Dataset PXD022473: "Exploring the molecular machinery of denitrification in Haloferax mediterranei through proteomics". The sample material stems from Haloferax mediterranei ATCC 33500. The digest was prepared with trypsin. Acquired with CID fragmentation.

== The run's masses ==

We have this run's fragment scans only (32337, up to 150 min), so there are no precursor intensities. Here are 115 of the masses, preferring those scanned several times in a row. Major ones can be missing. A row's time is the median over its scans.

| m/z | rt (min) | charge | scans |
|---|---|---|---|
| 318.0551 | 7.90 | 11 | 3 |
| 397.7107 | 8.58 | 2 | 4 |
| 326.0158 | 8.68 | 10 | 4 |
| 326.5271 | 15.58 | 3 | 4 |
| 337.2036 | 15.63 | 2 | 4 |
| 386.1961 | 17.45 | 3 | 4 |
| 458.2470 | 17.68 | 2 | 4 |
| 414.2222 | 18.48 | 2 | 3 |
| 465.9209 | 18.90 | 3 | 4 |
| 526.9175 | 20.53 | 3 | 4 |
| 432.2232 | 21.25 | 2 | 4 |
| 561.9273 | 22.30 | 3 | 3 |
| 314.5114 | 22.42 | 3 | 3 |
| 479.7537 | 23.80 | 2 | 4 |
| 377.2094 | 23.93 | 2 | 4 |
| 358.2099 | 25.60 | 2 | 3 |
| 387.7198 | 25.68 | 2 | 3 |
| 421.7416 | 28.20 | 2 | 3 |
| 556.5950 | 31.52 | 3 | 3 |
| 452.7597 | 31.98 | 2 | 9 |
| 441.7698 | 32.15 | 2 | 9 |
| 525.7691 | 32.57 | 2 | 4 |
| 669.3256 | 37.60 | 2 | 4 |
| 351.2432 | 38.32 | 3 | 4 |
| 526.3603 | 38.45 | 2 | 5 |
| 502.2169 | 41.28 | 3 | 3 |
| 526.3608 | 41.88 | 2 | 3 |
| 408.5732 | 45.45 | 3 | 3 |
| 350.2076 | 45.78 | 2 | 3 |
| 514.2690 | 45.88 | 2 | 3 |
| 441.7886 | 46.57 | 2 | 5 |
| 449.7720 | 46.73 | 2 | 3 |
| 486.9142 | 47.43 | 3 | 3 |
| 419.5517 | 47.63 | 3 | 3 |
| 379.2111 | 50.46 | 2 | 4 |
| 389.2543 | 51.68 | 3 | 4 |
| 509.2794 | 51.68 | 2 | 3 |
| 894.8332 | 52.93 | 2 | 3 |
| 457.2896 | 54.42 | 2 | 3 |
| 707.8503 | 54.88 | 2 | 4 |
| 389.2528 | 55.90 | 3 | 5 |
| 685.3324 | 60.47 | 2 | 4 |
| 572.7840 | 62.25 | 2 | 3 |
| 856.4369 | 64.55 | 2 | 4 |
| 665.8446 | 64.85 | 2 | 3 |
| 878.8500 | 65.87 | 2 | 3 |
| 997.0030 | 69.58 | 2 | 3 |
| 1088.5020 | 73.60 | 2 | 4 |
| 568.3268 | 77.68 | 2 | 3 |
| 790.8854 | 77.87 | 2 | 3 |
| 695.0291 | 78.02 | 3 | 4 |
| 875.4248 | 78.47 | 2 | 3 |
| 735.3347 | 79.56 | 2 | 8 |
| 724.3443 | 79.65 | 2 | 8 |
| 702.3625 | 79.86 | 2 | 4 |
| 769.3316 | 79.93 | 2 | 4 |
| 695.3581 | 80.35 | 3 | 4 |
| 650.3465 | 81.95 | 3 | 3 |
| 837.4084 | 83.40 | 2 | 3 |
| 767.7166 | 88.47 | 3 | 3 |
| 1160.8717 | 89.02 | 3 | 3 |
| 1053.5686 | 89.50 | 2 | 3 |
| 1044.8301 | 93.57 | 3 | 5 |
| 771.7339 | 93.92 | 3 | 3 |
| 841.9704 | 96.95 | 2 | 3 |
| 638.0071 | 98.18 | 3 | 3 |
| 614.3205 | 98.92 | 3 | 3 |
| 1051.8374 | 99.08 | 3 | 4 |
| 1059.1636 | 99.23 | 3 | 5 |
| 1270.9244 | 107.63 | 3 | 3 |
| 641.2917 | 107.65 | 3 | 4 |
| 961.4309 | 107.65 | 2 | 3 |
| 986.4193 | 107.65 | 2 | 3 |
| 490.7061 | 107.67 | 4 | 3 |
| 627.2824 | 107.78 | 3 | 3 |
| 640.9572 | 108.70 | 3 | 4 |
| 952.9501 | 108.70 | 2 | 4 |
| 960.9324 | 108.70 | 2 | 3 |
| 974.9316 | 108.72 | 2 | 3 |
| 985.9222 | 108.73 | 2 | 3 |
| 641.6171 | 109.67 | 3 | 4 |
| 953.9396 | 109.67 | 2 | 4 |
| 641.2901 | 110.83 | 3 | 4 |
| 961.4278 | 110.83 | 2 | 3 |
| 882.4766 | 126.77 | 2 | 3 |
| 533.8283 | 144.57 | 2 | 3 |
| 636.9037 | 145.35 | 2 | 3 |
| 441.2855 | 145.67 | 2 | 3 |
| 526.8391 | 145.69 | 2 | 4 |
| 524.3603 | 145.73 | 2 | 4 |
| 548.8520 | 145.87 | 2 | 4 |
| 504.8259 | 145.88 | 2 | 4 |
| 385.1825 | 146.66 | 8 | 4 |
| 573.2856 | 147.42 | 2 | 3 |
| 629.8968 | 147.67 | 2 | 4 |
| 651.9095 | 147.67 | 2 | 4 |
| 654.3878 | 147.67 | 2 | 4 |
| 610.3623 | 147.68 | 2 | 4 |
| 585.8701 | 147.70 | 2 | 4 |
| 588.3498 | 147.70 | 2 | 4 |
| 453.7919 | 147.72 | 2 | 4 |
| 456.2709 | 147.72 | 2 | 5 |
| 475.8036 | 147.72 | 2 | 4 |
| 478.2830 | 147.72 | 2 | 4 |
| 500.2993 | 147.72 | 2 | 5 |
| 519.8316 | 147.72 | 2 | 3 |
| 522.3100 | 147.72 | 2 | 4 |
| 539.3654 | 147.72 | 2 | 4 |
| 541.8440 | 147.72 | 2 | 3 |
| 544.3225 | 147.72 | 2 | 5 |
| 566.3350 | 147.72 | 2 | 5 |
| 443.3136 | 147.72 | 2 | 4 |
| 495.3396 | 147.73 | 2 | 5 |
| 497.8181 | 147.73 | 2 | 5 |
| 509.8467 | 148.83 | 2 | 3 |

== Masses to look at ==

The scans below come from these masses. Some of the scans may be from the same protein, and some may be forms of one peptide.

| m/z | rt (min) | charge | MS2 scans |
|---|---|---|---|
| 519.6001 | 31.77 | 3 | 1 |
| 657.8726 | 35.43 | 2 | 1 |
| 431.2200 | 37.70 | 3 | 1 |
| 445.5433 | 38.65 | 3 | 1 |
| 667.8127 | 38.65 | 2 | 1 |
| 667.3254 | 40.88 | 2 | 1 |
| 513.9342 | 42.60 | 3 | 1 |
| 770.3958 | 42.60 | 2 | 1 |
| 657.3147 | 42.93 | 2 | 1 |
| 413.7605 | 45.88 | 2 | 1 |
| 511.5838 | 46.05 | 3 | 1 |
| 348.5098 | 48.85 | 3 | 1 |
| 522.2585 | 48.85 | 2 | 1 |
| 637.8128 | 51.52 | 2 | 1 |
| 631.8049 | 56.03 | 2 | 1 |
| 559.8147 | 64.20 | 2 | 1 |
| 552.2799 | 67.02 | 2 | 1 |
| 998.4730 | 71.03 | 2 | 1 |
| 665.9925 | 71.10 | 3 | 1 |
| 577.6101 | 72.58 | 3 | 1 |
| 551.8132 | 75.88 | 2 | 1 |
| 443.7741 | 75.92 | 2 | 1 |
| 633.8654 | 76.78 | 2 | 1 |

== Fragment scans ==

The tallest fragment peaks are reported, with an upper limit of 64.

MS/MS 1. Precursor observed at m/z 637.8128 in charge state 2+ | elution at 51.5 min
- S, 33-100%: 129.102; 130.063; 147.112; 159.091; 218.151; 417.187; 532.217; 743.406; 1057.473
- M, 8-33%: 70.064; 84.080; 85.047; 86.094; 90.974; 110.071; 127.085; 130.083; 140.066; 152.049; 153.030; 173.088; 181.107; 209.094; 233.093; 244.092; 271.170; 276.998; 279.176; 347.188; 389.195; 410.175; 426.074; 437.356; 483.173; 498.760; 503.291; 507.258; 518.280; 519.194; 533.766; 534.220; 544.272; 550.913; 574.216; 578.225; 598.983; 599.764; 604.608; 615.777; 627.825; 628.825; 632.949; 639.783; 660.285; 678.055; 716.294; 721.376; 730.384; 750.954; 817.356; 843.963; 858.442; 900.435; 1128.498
Assigned peaks: {"147.112": "y1 +K", "218.151": "y2 +A", "347.188": "y3 +E", "743.406": "y6 +PLW", "858.442": "y7 +D", "533.766": "y9^2 +AH", "209.094": "b2 +[Gln->pyro-Glu]-QP", "417.187": "b4 +AH", "532.217": "b5 +D", "1057.473": "b9", "1128.498": "b10 +A", "129.102": "y1-H2O", "389.195": "a4", "70.064": "imm P", "84.080": "imm K-NH3", "86.094": "imm L/I", "110.071": "imm H", "159.091": "imm W"}
Likeliest peptide: [Gln->pyro-Glu]-QPAHDPLWEAK
Certainty: very high, 99%
Source protein: Dimethylsulfoxide reductase (dmsA, I3R6N8)

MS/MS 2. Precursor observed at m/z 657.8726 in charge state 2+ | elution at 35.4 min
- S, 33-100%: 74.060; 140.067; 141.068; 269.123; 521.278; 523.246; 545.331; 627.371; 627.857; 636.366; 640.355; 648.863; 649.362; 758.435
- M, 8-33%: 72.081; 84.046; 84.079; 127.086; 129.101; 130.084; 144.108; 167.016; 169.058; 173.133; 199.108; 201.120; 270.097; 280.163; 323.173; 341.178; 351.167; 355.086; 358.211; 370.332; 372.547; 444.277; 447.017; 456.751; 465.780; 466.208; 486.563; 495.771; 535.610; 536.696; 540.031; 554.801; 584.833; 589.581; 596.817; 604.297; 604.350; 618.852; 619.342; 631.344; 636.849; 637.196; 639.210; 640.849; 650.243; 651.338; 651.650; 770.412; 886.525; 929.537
Assigned peaks: {"444.277": "y4", "545.331": "y5 +T", "758.435": "y7 +VN", "929.537": "y8 +K[Carbamyl]", "770.412": "b7", "129.101": "y1-H2O", "130.084": "y1-NH3", "456.751": "y8-NH3^2", "584.833": "y11-H2O^2", "169.058": "b2-NH3", "269.123": "b3-H2O", "648.863": "precursor-H2O^2", "649.362": "precursor-NH3^2", "72.081": "imm V", "74.060": "imm T", "84.079": "imm K-NH3"}
Likeliest peptide: QGTVK[Carbamyl]VNTPTVK
Certainty: low, 40%
Source protein: Dimethylsulfoxide reductase (dmsA, I3R6N8), if the peptide is right

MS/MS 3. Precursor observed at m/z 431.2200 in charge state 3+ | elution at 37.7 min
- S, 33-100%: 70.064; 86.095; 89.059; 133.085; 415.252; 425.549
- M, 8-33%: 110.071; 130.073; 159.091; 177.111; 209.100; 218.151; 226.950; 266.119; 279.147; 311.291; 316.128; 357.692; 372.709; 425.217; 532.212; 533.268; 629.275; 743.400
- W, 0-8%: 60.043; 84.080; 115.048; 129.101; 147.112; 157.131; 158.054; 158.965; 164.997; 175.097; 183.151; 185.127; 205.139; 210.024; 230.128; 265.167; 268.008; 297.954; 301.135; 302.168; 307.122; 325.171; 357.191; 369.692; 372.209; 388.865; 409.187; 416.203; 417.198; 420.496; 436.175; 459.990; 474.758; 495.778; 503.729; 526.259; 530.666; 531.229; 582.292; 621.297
Compared with scan 1, the neutral mass is about 17.03 Da heavier. Shared peaks include scan 1's y1, y2 and y6.
Assigned peaks: {"147.112": "y1 +K", "218.151": "y2 +A", "533.268": "y4 +WE", "743.400": "y6 +PL", "372.209": "y6^2", "582.292": "y10^2", "129.101": "y1-H2O", "279.147": "b3-H2O", "416.203": "b4-H2O", "209.100": "b4-NH3^2", "531.229": "b5-H2O", "532.212": "b5-NH3", "266.119": "b5-H2O^2", "629.275": "b6-NH3", "425.217": "precursor-H2O^3", "425.549": "precursor-NH3^3", "316.128": "internal-WE", "526.259": "internal-PLWE", "70.064": "imm P", "84.080": "imm K-NH3", "86.095": "imm L/I", "110.071": "imm H", "159.091": "imm W"}
Likeliest peptide: QPAHDPLWEAK
Certainty: very high, 99%
Source protein: Dimethylsulfoxide reductase (dmsA, I3R6N8)

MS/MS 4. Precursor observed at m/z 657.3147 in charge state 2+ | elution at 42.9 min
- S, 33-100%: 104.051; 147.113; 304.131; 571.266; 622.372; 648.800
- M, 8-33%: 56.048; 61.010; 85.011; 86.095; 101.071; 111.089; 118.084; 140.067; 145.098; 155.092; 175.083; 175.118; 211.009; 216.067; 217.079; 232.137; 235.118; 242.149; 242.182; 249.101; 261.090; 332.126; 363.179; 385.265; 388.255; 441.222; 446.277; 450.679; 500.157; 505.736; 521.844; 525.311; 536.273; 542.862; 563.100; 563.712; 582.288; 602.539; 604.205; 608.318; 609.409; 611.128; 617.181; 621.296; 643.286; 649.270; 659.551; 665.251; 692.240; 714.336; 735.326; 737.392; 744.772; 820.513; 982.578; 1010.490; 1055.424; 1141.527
Assigned peaks: {"147.113": "y1 +K", "388.255": "y3 +QL", "525.311": "y4 +H", "622.372": "y5 +P", "737.392": "y6 +D", "441.222": "y8^2 +SG", "1010.490": "y9 +E", "1141.527": "y10 +M", "571.266": "y10^2", "304.131": "b3 +TAM", "145.098": "a2", "648.800": "precursor-NH3^2", "332.126": "internal-AME", "363.179": "internal-PHQ", "86.095": "imm L/I", "101.071": "imm Q", "104.051": "imm M"}
Likeliest peptide: TAMESGDPHQLK
Certainty: very high, 99%
Source protein: Dimethylsulfoxide reductase (dmsA, I3R6N8)

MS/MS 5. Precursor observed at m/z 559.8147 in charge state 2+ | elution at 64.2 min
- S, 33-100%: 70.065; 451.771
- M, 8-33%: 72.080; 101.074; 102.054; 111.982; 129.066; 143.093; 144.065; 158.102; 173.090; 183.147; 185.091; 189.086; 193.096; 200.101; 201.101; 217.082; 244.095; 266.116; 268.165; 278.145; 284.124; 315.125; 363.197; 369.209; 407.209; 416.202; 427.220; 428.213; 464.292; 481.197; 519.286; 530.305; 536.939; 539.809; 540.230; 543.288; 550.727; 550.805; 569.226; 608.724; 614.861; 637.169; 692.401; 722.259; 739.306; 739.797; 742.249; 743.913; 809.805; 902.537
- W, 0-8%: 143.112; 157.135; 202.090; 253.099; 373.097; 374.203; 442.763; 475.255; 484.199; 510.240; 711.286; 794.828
Assigned peaks: {"692.401": "y6", "902.537": "y8 +PL", "451.771": "y8^2", "217.082": "b2 +DT", "427.220": "b4 +PL", "442.763": "y8-H2O^2", "189.086": "a2", "550.805": "precursor-H2O^2", "70.065": "imm P"}
Likeliest peptide: DTPLTLAM[Oxidation]IK
Certainty: low, 60%
Source protein: Dimethylsulfoxide reductase (dmsA, I3R6N8), if the peptide is right

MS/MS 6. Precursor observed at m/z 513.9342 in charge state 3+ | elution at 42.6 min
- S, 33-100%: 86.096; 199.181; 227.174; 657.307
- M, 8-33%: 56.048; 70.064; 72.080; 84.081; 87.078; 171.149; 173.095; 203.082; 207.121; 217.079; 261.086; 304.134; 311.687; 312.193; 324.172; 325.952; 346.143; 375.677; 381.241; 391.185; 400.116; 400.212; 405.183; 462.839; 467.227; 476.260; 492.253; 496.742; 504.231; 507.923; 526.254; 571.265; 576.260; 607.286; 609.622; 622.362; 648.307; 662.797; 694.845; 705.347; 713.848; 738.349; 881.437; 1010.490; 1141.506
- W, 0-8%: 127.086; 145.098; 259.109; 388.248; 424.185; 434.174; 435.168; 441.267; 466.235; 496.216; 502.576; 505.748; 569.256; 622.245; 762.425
Compared with scan 4, the neutral mass is about 226.17 Da heavier. The peaks in common include scan 4's y3, y5, y9, y10 and y10^2.
Assigned peaks: {"388.248": "y3 +QLK", "622.362": "y5 +PH", "311.687": "y5^2", "881.437": "y8 +SGD", "1010.490": "y9 +E", "505.748": "y9^2", "1141.506": "y10 +M", "571.265": "y10^2", "657.307": "y12^2 +TA", "713.848": "y13^2 +L", "227.174": "b2 +IL", "496.742": "y9-H2O^2", "648.307": "y12-H2O^2", "705.347": "y13-NH3^2", "381.241": "b4-H2O", "199.181": "a2", "507.923": "precursor-H2O^3", "203.082": "internal-AM", "217.079": "internal-ES", "261.086": "internal-ME", "476.260": "internal-PHQL", "70.064": "imm P", "84.081": "imm K-NH3", "86.096": "imm L/I"}
Likeliest peptide: ILTAMESGDPHQLK
Certainty: very high, 99%
Source protein: Dimethylsulfoxide reductase (dmsA, I3R6N8)

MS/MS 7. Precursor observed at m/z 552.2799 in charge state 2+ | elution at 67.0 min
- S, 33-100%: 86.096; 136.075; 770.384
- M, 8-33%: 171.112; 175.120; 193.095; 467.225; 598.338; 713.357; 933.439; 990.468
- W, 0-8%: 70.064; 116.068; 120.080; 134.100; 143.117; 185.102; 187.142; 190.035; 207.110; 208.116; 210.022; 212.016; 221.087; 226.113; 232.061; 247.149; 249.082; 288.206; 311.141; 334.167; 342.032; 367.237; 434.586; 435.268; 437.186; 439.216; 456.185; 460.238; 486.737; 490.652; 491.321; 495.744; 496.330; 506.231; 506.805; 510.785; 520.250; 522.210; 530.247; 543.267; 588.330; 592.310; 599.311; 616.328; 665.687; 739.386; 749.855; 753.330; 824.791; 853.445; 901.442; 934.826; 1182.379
Assigned peaks: {"175.120": "y1 +R", "288.206": "y2 +I", "435.268": "y3 +F", "598.338": "y4 +Y", "713.357": "y5 +D", "770.384": "y6 +G", "933.439": "y7 +Y", "467.225": "y7^2", "990.468": "y8 +G", "495.744": "y8^2", "171.112": "b2 +LG", "506.231": "b5 +YGD", "486.737": "y8-H2O^2", "143.117": "a2", "543.267": "precursor-H2O^2", "311.141": "internal-YF", "86.096": "imm L/I", "120.080": "imm F", "136.075": "imm Y"}
Likeliest peptide: LGYGDYFIR
Certainty: very high, 99%
Source protein: Dimethylsulfoxide reductase (dmsA, I3R6N8)

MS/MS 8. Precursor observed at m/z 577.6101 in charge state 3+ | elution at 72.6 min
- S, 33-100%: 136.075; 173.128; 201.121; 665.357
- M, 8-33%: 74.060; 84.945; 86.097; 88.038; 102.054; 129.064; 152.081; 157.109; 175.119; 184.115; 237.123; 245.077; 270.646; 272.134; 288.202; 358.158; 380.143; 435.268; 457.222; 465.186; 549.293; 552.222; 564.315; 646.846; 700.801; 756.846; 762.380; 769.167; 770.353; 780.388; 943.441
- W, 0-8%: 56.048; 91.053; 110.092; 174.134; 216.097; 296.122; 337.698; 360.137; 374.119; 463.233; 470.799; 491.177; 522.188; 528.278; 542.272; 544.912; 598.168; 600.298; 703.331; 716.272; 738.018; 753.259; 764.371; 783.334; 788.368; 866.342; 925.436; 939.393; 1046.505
Assigned peaks: {"175.119": "y1 +R", "288.202": "y2 +L", "435.268": "y3 +F", "564.315": "y4 +E", "665.357": "y5 +T", "780.388": "y6 +D", "943.441": "y7 +Y", "201.121": "b2 +TV", "788.368": "b7", "157.109": "y1-H2O", "762.380": "y6-H2O", "925.436": "y7-H2O", "700.801": "y11-NH3^2", "756.846": "y12-H2O^2", "770.353": "b7-H2O", "74.060": "a1", "173.128": "a2", "245.077": "internal-DE", "358.158": "internal-LDE", "360.137": "internal-EET", "374.119": "internal-DEE", "380.143": "internal-TYD", "86.097": "imm L/I", "88.038": "imm D", "102.054": "imm E", "136.075": "imm Y"}
Likeliest peptide: TVLDEETYDTEFLR
Certainty: very high, 99%
Source protein: Dimethylsulfoxide reductase (dmsA, I3R6N8)

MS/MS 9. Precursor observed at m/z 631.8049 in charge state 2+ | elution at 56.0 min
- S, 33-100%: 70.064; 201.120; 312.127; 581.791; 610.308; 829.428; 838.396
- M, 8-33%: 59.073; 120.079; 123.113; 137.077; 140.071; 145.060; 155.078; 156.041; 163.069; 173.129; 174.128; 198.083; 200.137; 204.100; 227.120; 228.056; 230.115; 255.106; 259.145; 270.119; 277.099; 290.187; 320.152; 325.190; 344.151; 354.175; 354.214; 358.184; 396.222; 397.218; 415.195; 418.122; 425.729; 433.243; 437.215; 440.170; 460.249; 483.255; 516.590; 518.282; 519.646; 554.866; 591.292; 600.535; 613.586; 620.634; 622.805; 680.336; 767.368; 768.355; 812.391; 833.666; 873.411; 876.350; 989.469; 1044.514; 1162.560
Assigned peaks: {"460.249": "y4", "680.336": "y6 +GY", "767.368": "y7 +S", "838.396": "y8 +A", "1162.560": "y12", "581.791": "y12^2", "198.083": "b2 +[Carbamyl]-GP", "255.106": "b3 +G", "312.127": "b4 +G", "622.805": "precursor-H2O^2", "396.222": "internal-PGGIA", "483.255": "internal-PGGIAS", "70.064": "imm P"}
Likeliest peptide: [Carbamyl]-GPGGIASGYGIDR
Certainty: high, 90%
Source protein: Dimethylsulfoxide reductase (dmsA, I3R6N8)

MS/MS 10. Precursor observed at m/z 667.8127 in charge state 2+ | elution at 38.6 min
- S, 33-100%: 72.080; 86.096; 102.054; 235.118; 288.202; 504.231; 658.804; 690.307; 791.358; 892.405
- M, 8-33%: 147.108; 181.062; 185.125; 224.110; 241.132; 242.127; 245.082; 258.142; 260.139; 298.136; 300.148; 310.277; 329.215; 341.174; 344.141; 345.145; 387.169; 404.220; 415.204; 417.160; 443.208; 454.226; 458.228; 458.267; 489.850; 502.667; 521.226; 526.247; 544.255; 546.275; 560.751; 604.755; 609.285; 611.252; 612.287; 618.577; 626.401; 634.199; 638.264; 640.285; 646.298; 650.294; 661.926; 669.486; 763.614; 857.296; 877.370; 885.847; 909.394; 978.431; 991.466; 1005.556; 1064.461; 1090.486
Assigned peaks: {"504.231": "y5", "690.307": "y6 +W", "791.358": "y7 +T", "892.405": "y8 +T", "991.466": "y9 +V", "344.141": "b3 +EDV", "443.208": "b4 +V", "544.255": "b5 +T", "235.118": "y2-H2O", "387.169": "y7-H2O^2", "526.247": "b5-H2O", "1064.461": "b10-H2O", "102.054": "a1", "658.804": "precursor-H2O^2", "72.080": "imm V"}
Likeliest peptide: EDVVTTWGGHPH
Certainty: low, 55%
Source protein: Dimethylsulfoxide reductase (dmsA, I3R6N8), if the peptide is right

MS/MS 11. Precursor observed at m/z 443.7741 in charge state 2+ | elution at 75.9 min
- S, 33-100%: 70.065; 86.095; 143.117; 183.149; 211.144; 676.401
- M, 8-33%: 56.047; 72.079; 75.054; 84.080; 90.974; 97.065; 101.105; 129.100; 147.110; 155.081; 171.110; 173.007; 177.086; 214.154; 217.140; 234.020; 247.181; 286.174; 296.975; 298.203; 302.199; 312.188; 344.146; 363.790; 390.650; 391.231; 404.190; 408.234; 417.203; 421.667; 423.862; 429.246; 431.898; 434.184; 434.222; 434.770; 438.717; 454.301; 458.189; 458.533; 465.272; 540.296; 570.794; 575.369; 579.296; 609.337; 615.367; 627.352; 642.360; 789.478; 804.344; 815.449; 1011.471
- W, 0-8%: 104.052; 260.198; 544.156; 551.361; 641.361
Assigned peaks: {"147.110": "y1 +K", "260.198": "y2 +I", "391.231": "y3 +M", "575.369": "y5 +LA", "676.401": "y6 +T", "789.478": "y7 +L", "211.144": "b2 +PL", "312.188": "b3 +T", "627.352": "b6 +LAM", "129.100": "y1-H2O", "609.337": "b6-H2O", "183.149": "a2", "434.770": "precursor-H2O^2", "286.174": "internal-TLA", "70.065": "imm P", "84.080": "imm K-NH3", "86.095": "imm L/I", "101.105": "imm K", "104.052": "imm M"}
Likeliest peptide: PLTLAMIK
Certainty: very high, 98%
Source protein: Dimethylsulfoxide reductase (dmsA, I3R6N8)

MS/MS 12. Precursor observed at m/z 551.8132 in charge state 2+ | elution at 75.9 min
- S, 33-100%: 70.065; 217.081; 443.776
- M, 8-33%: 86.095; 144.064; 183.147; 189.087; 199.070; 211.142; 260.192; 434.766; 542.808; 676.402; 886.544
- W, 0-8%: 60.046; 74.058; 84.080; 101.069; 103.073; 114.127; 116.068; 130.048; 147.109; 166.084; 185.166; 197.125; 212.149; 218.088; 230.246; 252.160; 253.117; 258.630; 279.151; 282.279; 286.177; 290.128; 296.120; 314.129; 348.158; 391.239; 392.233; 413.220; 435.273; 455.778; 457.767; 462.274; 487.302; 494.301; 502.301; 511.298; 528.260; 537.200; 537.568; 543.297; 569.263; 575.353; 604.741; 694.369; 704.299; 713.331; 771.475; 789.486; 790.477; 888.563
Compared with scan 11, this peptide measures about 216.08 Da heavier. The peaks in common include scan 11's y1, y2, y3, y6 and y7. Shifted by that mass: that scan's b3 to 528.260 (b5 here).
Assigned peaks: {"147.109": "y1 +K", "260.192": "y2 +I", "391.239": "y3 +M", "462.274": "y4 +A", "575.353": "y5 +L", "676.402": "y6 +T", "789.486": "y7 +L", "886.544": "y8 +P", "443.776": "y8^2", "494.301": "y9^2 +T", "217.081": "b2 +DT", "314.129": "b3 +P", "528.260": "b5 +LT", "771.475": "y7-H2O", "434.766": "y8-H2O^2", "199.070": "b2-H2O", "296.120": "b3-H2O", "694.369": "b7-H2O", "189.087": "a2", "542.808": "precursor-H2O^2", "543.297": "precursor-NH3^2", "183.147": "internal-PL-CO", "211.142": "internal-PL", "286.177": "internal-TLA", "70.065": "imm P", "74.058": "imm T", "84.080": "imm K-NH3", "86.095": "imm L/I"}
Likeliest peptide: DTPLTLAMIK
Certainty: very high, 99%
Source protein: Dimethylsulfoxide reductase (dmsA, I3R6N8)

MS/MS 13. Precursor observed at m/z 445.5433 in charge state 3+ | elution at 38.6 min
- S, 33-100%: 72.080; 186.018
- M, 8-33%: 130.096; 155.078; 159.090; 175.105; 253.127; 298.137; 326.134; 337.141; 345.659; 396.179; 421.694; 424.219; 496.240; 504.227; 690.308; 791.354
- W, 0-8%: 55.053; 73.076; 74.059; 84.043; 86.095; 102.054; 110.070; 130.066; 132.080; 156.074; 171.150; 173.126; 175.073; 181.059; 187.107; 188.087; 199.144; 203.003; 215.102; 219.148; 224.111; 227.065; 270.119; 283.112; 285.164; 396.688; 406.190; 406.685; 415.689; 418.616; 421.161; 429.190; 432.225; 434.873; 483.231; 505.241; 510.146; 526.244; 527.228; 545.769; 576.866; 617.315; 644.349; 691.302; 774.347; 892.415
Assigned peaks: {"156.074": "y1 +H", "253.127": "y2 +P", "224.111": "y4^2 +GH", "504.227": "y5 +G", "690.308": "y6 +W", "345.659": "y6^2", "791.354": "y7 +T", "396.179": "y7^2", "892.415": "y8 +T", "496.240": "y9^2 +V", "545.769": "y10^2 +V", "227.065": "b2-H2O", "326.134": "b3-H2O", "526.244": "b5-H2O", "102.054": "a1", "171.150": "internal-VV-CO", "187.107": "internal-DV-CO", "199.144": "internal-VV", "215.102": "internal-DV", "72.080": "imm V", "74.059": "imm T", "84.043": "imm E-H2O", "110.070": "imm H", "159.090": "imm W"}
Likeliest peptide: EDVVTTWGGHPH
Certainty: very high, 99%
Source protein: Dimethylsulfoxide reductase (dmsA, I3R6N8)

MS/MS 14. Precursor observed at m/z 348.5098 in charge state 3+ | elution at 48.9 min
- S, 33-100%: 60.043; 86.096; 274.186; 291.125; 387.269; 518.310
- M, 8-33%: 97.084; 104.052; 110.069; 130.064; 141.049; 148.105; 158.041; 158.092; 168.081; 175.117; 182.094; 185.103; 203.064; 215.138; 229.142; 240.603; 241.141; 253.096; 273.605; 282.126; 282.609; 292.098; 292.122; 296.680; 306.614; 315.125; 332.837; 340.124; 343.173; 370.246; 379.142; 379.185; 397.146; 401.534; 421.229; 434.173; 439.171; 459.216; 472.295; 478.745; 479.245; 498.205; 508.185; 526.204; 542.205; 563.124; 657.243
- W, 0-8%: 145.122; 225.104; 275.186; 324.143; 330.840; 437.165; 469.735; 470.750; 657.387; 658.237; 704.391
Assigned peaks: {"175.117": "y1 +R", "274.186": "y2 +V", "387.269": "y3 +L", "518.310": "y4 +M", "704.391": "y5 +W", "421.229": "y6^2 +H", "478.745": "y7^2 +D", "203.064": "b2 +SD", "340.124": "b3 +H", "526.204": "b4 +W", "657.243": "b5 +M", "158.092": "y1-NH3", "370.246": "y3-NH3", "469.735": "y7-H2O^2", "60.043": "a1", "498.205": "a4", "324.143": "internal-HW", "439.171": "internal-DHW", "86.096": "imm L/I", "104.052": "imm M", "110.069": "imm H", "479.245": "y7^2 isotope"}
Likeliest peptide: SDHWMLVR
Certainty: very high, 99%
Source protein: Dimethylsulfoxide reductase (dmsA, I3R6N8)

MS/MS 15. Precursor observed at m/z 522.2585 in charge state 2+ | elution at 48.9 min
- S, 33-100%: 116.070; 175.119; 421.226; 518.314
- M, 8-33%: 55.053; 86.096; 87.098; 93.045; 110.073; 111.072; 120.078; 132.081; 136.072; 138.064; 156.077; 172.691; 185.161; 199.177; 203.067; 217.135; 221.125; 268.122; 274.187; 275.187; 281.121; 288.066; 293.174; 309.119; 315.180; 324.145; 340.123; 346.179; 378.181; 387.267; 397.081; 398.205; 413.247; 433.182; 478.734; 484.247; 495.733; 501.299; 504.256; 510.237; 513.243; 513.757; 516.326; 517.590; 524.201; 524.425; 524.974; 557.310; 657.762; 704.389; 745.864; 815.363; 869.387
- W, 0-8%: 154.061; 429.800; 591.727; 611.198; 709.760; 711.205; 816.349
The same neutral mass as scan 14, at another charge and at about the same time. Shared peaks include that scan's b3, y1, y2, y3, y4, y5, y6^2 and y7^2.
Assigned peaks: {"175.119": "y1 +R", "274.187": "y2 +V", "387.267": "y3 +L", "518.314": "y4 +M", "704.389": "y5 +W", "421.226": "y6^2 +H", "478.734": "y7^2 +D", "203.067": "b2 +SD", "340.123": "b3 +H", "869.387": "b7", "513.243": "precursor-H2O^2", "86.096": "imm L/I", "110.073": "imm H"}
Likeliest peptide: SDHWMLVR
Certainty: very high, 99%
Source protein: Dimethylsulfoxide reductase (dmsA, I3R6N8)

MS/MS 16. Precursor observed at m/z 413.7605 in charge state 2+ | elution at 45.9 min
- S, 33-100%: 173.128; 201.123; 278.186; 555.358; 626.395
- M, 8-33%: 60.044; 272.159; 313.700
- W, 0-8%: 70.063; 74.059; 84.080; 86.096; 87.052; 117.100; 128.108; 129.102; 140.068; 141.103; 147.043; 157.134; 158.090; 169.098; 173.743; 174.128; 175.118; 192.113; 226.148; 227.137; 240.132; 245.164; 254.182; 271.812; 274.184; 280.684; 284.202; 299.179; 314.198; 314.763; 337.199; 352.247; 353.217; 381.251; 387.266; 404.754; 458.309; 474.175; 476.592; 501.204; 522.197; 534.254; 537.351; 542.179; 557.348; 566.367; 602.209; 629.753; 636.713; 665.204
Assigned peaks: {"175.118": "y1 +R", "274.184": "y2 +V", "387.266": "y3 +L", "458.309": "y4 +A", "555.358": "y5 +P", "278.186": "y5^2", "626.395": "y6 +A", "313.700": "y6^2", "201.123": "b2 +SL", "272.159": "b3 +A", "158.090": "y1-NH3", "60.044": "a1", "173.128": "a2", "404.754": "precursor-H2O^2", "169.098": "internal-AP", "240.132": "internal-APA", "353.217": "internal-LAPA", "381.251": "internal-PALV", "70.063": "imm P", "86.096": "imm L/I"}
Likeliest peptide: SLAPALVR
Certainty: very high, 99%
Source protein: Dimethylsulfoxide reductase (dmsA, I3R6N8)

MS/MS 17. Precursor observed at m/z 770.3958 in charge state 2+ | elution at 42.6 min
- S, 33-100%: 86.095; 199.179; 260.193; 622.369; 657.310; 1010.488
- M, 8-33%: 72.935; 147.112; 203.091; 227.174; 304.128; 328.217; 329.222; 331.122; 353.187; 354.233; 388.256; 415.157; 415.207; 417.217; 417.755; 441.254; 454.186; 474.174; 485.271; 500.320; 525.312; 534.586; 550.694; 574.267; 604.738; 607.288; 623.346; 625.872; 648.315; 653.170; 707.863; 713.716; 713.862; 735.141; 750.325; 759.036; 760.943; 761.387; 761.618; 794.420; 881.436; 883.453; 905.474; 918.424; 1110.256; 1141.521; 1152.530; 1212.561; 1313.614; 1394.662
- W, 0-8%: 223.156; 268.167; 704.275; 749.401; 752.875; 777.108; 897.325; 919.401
Same neutral mass as scan 6, at another charge and at about the same time. Recurring here: that scan's b2, y3, y5, y8, y9, y10, y12^2 and y13^2.
Assigned peaks: {"147.112": "y1 +K", "260.193": "y2 +L", "388.256": "y3 +Q", "525.312": "y4 +H", "622.369": "y5 +P", "794.420": "y7 +GD", "881.436": "y8 +S", "1010.488": "y9 +E", "1141.521": "y10 +M", "1212.561": "y11 +A", "1313.614": "y12 +T", "657.310": "y12^2", "713.862": "y13^2 +L", "227.174": "b2 +IL", "328.217": "b3 +T", "918.424": "b9", "1152.530": "b11 +PH", "648.315": "y12-H2O^2", "199.179": "a2", "761.387": "precursor-H2O^2", "417.217": "internal-LTAM", "86.095": "imm L/I"}
Likeliest peptide: ILTAMESGDPHQLK
Certainty: very high, 99%
Source protein: Dimethylsulfoxide reductase (dmsA, I3R6N8)

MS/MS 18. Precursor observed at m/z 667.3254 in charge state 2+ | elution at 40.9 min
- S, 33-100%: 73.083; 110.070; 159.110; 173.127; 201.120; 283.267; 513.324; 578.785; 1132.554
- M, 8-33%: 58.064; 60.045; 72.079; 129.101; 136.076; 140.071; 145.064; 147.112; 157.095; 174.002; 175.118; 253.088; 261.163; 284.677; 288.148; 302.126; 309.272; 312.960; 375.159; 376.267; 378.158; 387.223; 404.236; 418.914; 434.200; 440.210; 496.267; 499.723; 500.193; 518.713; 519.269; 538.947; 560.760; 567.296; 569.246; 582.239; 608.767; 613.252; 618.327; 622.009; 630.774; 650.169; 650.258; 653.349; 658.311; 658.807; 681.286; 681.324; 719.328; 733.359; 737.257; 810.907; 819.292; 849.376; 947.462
Assigned peaks: {"147.112": "y1 +K", "653.349": "y5", "253.088": "b2 +HD", "681.286": "b6", "129.101": "y1-H2O", "658.311": "precursor-H2O^2", "658.807": "precursor-NH3^2", "72.079": "imm V", "110.070": "imm H", "136.076": "imm Y"}
Likeliest peptide: HDDVVDYETLK
Certainty: high, 90%
Source protein: Dimethylsulfoxide reductase (dmsA, I3R6N8)

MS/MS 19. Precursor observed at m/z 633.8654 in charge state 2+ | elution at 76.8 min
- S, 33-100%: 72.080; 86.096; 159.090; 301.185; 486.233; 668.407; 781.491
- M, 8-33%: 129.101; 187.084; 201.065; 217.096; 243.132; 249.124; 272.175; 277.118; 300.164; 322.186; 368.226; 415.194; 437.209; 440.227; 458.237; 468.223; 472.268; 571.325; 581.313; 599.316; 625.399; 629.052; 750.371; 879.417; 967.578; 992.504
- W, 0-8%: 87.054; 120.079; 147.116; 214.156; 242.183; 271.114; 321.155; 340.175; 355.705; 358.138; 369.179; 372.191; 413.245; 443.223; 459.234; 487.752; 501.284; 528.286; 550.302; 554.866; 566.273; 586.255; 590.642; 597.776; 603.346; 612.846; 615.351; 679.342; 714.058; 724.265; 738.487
Assigned peaks: {"301.185": "y3 +PGK", "668.407": "y6 +PVK[Carbamyl]", "781.491": "y7 +L", "967.578": "y8 +W", "486.233": "b4", "599.316": "b5 +L", "129.101": "y1-H2O", "468.223": "b4-H2O", "458.237": "a4", "571.325": "a5", "368.226": "internal-PVK[Carbamyl]", "415.194": "internal-DLW", "72.080": "imm V", "86.096": "imm L/I", "159.090": "imm W"}
Likeliest peptide: ADLWLPVK[Carbamyl]PGK
Certainty: low, 40%
Source protein: Dimethylsulfoxide reductase (dmsA, I3R6N8), if the peptide is right

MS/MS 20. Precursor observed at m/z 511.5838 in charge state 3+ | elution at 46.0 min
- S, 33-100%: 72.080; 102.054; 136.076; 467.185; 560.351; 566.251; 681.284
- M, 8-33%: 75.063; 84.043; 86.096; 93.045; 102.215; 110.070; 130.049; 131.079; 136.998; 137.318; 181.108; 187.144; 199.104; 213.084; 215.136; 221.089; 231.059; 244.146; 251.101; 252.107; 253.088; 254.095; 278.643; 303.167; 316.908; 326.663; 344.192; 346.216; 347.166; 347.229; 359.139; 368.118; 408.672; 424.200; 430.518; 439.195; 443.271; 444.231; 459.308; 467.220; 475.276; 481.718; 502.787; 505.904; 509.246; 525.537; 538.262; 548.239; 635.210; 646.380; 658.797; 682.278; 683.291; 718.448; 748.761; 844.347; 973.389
Assigned peaks: {"346.216": "y2 +K[Carbamyl]R", "459.308": "y3 +L", "560.351": "y4 +T", "253.088": "b2 +HD", "368.118": "b3 +D", "467.185": "b4 +V", "566.251": "b5 +V", "681.284": "b6 +D", "844.347": "b7 +Y", "973.389": "b8 +E", "548.239": "b5-H2O", "439.195": "a4", "538.262": "a5", "505.904": "precursor-NH3^3", "187.144": "internal-TL-CO", "215.136": "internal-TL", "231.059": "internal-DD", "72.080": "imm V", "84.043": "imm E-H2O", "86.096": "imm L/I", "102.054": "imm E", "110.070": "imm H", "136.076": "imm Y"}
Likeliest peptide: HDDVVDYETLK[Carbamyl]R
Certainty: high, 90%
Source protein: Dimethylsulfoxide reductase (dmsA, I3R6N8)

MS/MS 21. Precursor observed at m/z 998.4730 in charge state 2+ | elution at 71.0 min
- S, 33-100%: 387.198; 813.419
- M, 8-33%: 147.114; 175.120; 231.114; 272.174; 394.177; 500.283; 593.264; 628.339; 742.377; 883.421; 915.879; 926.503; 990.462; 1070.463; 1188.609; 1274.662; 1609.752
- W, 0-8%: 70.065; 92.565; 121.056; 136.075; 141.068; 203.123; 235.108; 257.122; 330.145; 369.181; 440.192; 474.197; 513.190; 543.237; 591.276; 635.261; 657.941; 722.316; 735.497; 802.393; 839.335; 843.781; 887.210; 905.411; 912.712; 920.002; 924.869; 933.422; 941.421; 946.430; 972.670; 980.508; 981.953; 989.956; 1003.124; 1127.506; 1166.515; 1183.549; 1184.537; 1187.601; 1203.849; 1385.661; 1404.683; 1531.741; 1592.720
Assigned peaks: {"175.120": "y1 +R", "387.198": "y3 +PD", "500.283": "y4 +L", "628.339": "y5 +Q", "742.377": "y6 +N", "813.419": "y7 +A", "926.503": "y8 +I", "1187.601": "y10 +NF", "1274.662": "y11 +S", "1531.741": "y13 +QE", "883.421": "y15^2 +YA", "231.114": "b2 +VM", "394.177": "b3 +Y", "593.264": "b5 +AQ", "722.316": "b6 +E", "1070.463": "b9 +SNF", "1183.549": "b10 +I", "1609.752": "b14", "369.181": "y3-H2O", "1385.661": "y12-H2O", "1166.515": "b10-NH3", "1592.720": "b14-NH3", "203.123": "a2", "989.956": "precursor-NH3^2", "235.108": "internal-YA", "70.065": "imm P", "136.075": "imm Y", "990.462": "precursor-NH3^2 isotope"}
Likeliest peptide: VMYAQESNFIANQLPDR
Certainty: high, 90%
Source protein: Dimethylsulfoxide reductase (dmsA, I3R6N8)

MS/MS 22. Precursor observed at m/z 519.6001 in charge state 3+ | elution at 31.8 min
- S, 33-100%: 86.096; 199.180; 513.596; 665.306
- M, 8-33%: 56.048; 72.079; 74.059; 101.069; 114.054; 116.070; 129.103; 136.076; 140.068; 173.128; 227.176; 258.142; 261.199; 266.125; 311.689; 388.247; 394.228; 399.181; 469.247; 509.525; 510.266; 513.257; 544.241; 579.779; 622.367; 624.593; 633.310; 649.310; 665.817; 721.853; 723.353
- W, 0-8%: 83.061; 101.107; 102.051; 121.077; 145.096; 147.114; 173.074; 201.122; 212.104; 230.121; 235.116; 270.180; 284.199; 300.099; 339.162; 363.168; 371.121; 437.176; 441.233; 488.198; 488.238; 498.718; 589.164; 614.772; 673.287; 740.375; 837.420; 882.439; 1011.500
Assigned peaks: {"147.114": "y1 +K", "74.059": "y1^2", "622.367": "y5", "311.689": "y5^2", "441.233": "y8^2 +SGD", "665.306": "y12^2", "721.853": "y13^2 +L", "227.176": "b2 +IL", "129.103": "y1-H2O", "633.310": "y12-CH4SO^2", "199.180": "a2", "513.257": "precursor-H2O^3", "513.596": "precursor-NH3^3", "266.125": "internal-HQ", "86.096": "imm L/I", "101.107": "imm K"}
Likeliest peptide: ILTAM[Oxidation]ESGDPHQLK picked at isotope +1
Certainty: very low, 35%
Source protein: Dimethylsulfoxide reductase (dmsA, I3R6N8), if the peptide is right

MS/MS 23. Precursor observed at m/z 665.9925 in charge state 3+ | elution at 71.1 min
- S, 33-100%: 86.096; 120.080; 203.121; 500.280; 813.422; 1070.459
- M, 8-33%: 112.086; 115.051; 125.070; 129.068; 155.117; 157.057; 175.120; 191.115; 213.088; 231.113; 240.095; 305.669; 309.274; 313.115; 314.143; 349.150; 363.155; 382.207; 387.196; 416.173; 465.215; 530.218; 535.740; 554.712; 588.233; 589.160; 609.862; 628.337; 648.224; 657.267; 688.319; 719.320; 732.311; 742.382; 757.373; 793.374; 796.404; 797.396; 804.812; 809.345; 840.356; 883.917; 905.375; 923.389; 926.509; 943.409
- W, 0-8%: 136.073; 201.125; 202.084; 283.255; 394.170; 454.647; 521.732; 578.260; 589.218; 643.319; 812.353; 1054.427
Same neutral mass as scan 21, in a different charge state and at about the same time. Shared peaks include scan 21's b9, y1, y3, y4, y5, y6, y7 and y8.
Assigned peaks: {"175.120": "y1 +R", "387.196": "y3 +PD", "500.280": "y4 +L", "628.337": "y5 +Q", "742.382": "y6 +N", "813.422": "y7 +A", "926.509": "y8 +I", "231.113": "b2 +VM", "465.215": "b4 +YA", "809.345": "b7 +QES", "923.389": "b8 +N", "1070.459": "b9 +F", "305.669": "y5-H2O^2", "796.404": "y7-NH3", "757.373": "y13-H2O^2", "793.374": "y14-NH3^2", "905.375": "b8-H2O", "203.121": "a2", "213.088": "internal-PD", "314.143": "internal-ANQ", "349.150": "internal-SNF", "416.173": "internal-AQES", "86.096": "imm L/I", "112.086": "imm R-NH3", "120.080": "imm F", "136.073": "imm Y"}
Likeliest peptide: VMYAQESNFIANQLPDR
Certainty: very high, 99%
Source protein: Dimethylsulfoxide reductase (dmsA, I3R6N8)

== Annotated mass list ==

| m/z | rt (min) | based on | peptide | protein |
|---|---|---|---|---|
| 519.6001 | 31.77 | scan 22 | ILTAM[Oxidation]ESGDPHQLK picked at isotope +1 (only a guess) | dmsA, if the peptide is right |
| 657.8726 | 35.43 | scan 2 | QGTVK[Carbamyl]VNTPTVK (only a guess) | dmsA, if the peptide is right |
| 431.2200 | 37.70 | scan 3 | QPAHDPLWEAK | dmsA |
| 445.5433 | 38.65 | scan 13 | EDVVTTWGGHPH | dmsA |
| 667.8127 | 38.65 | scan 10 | EDVVTTWGGHPH (uncertain) | dmsA, if the peptide is right |
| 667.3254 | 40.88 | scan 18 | HDDVVDYETLK | dmsA |
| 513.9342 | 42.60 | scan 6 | ILTAMESGDPHQLK | dmsA |
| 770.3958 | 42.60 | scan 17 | ILTAMESGDPHQLK | dmsA |
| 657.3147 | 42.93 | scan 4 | TAMESGDPHQLK | dmsA |
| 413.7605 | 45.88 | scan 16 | SLAPALVR | dmsA |
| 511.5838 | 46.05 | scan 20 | HDDVVDYETLK[Carbamyl]R | dmsA |
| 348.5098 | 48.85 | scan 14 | SDHWMLVR | dmsA |
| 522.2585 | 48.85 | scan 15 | SDHWMLVR | dmsA |
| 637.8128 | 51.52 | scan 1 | [Gln->pyro-Glu]-QPAHDPLWEAK | dmsA |
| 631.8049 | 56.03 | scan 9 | [Carbamyl]-GPGGIASGYGIDR | dmsA |
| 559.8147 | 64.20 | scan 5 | DTPLTLAM[Oxidation]IK (uncertain) | dmsA, if the peptide is right |
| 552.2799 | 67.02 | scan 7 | LGYGDYFIR | dmsA |
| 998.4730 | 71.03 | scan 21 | VMYAQESNFIANQLPDR | dmsA |
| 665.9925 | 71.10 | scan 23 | VMYAQESNFIANQLPDR | dmsA |
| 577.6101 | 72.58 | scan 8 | TVLDEETYDTEFLR | dmsA |
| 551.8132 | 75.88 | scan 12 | DTPLTLAMIK | dmsA |
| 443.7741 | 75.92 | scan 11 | PLTLAMIK | dmsA |
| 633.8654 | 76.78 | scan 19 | ADLWLPVK[Carbamyl]PGK (only a guess) | dmsA, if the peptide is right |

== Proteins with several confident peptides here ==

- Scans 1, 3, 4, 6, 7, 8, 9, 11, 12, 13, 14, 15, 16, 17, 18, 20, 21 and 23: 14 peptides of Dimethylsulfoxide reductase (dmsA, I3R6N8). These scans cover residues 288-311, 314-321, 417-429, 488-518, 558-569, 574-592, 597-605 and 617-628 of its 831 residues. Scans 2, 5, 10, 19 and 22 may belong here too.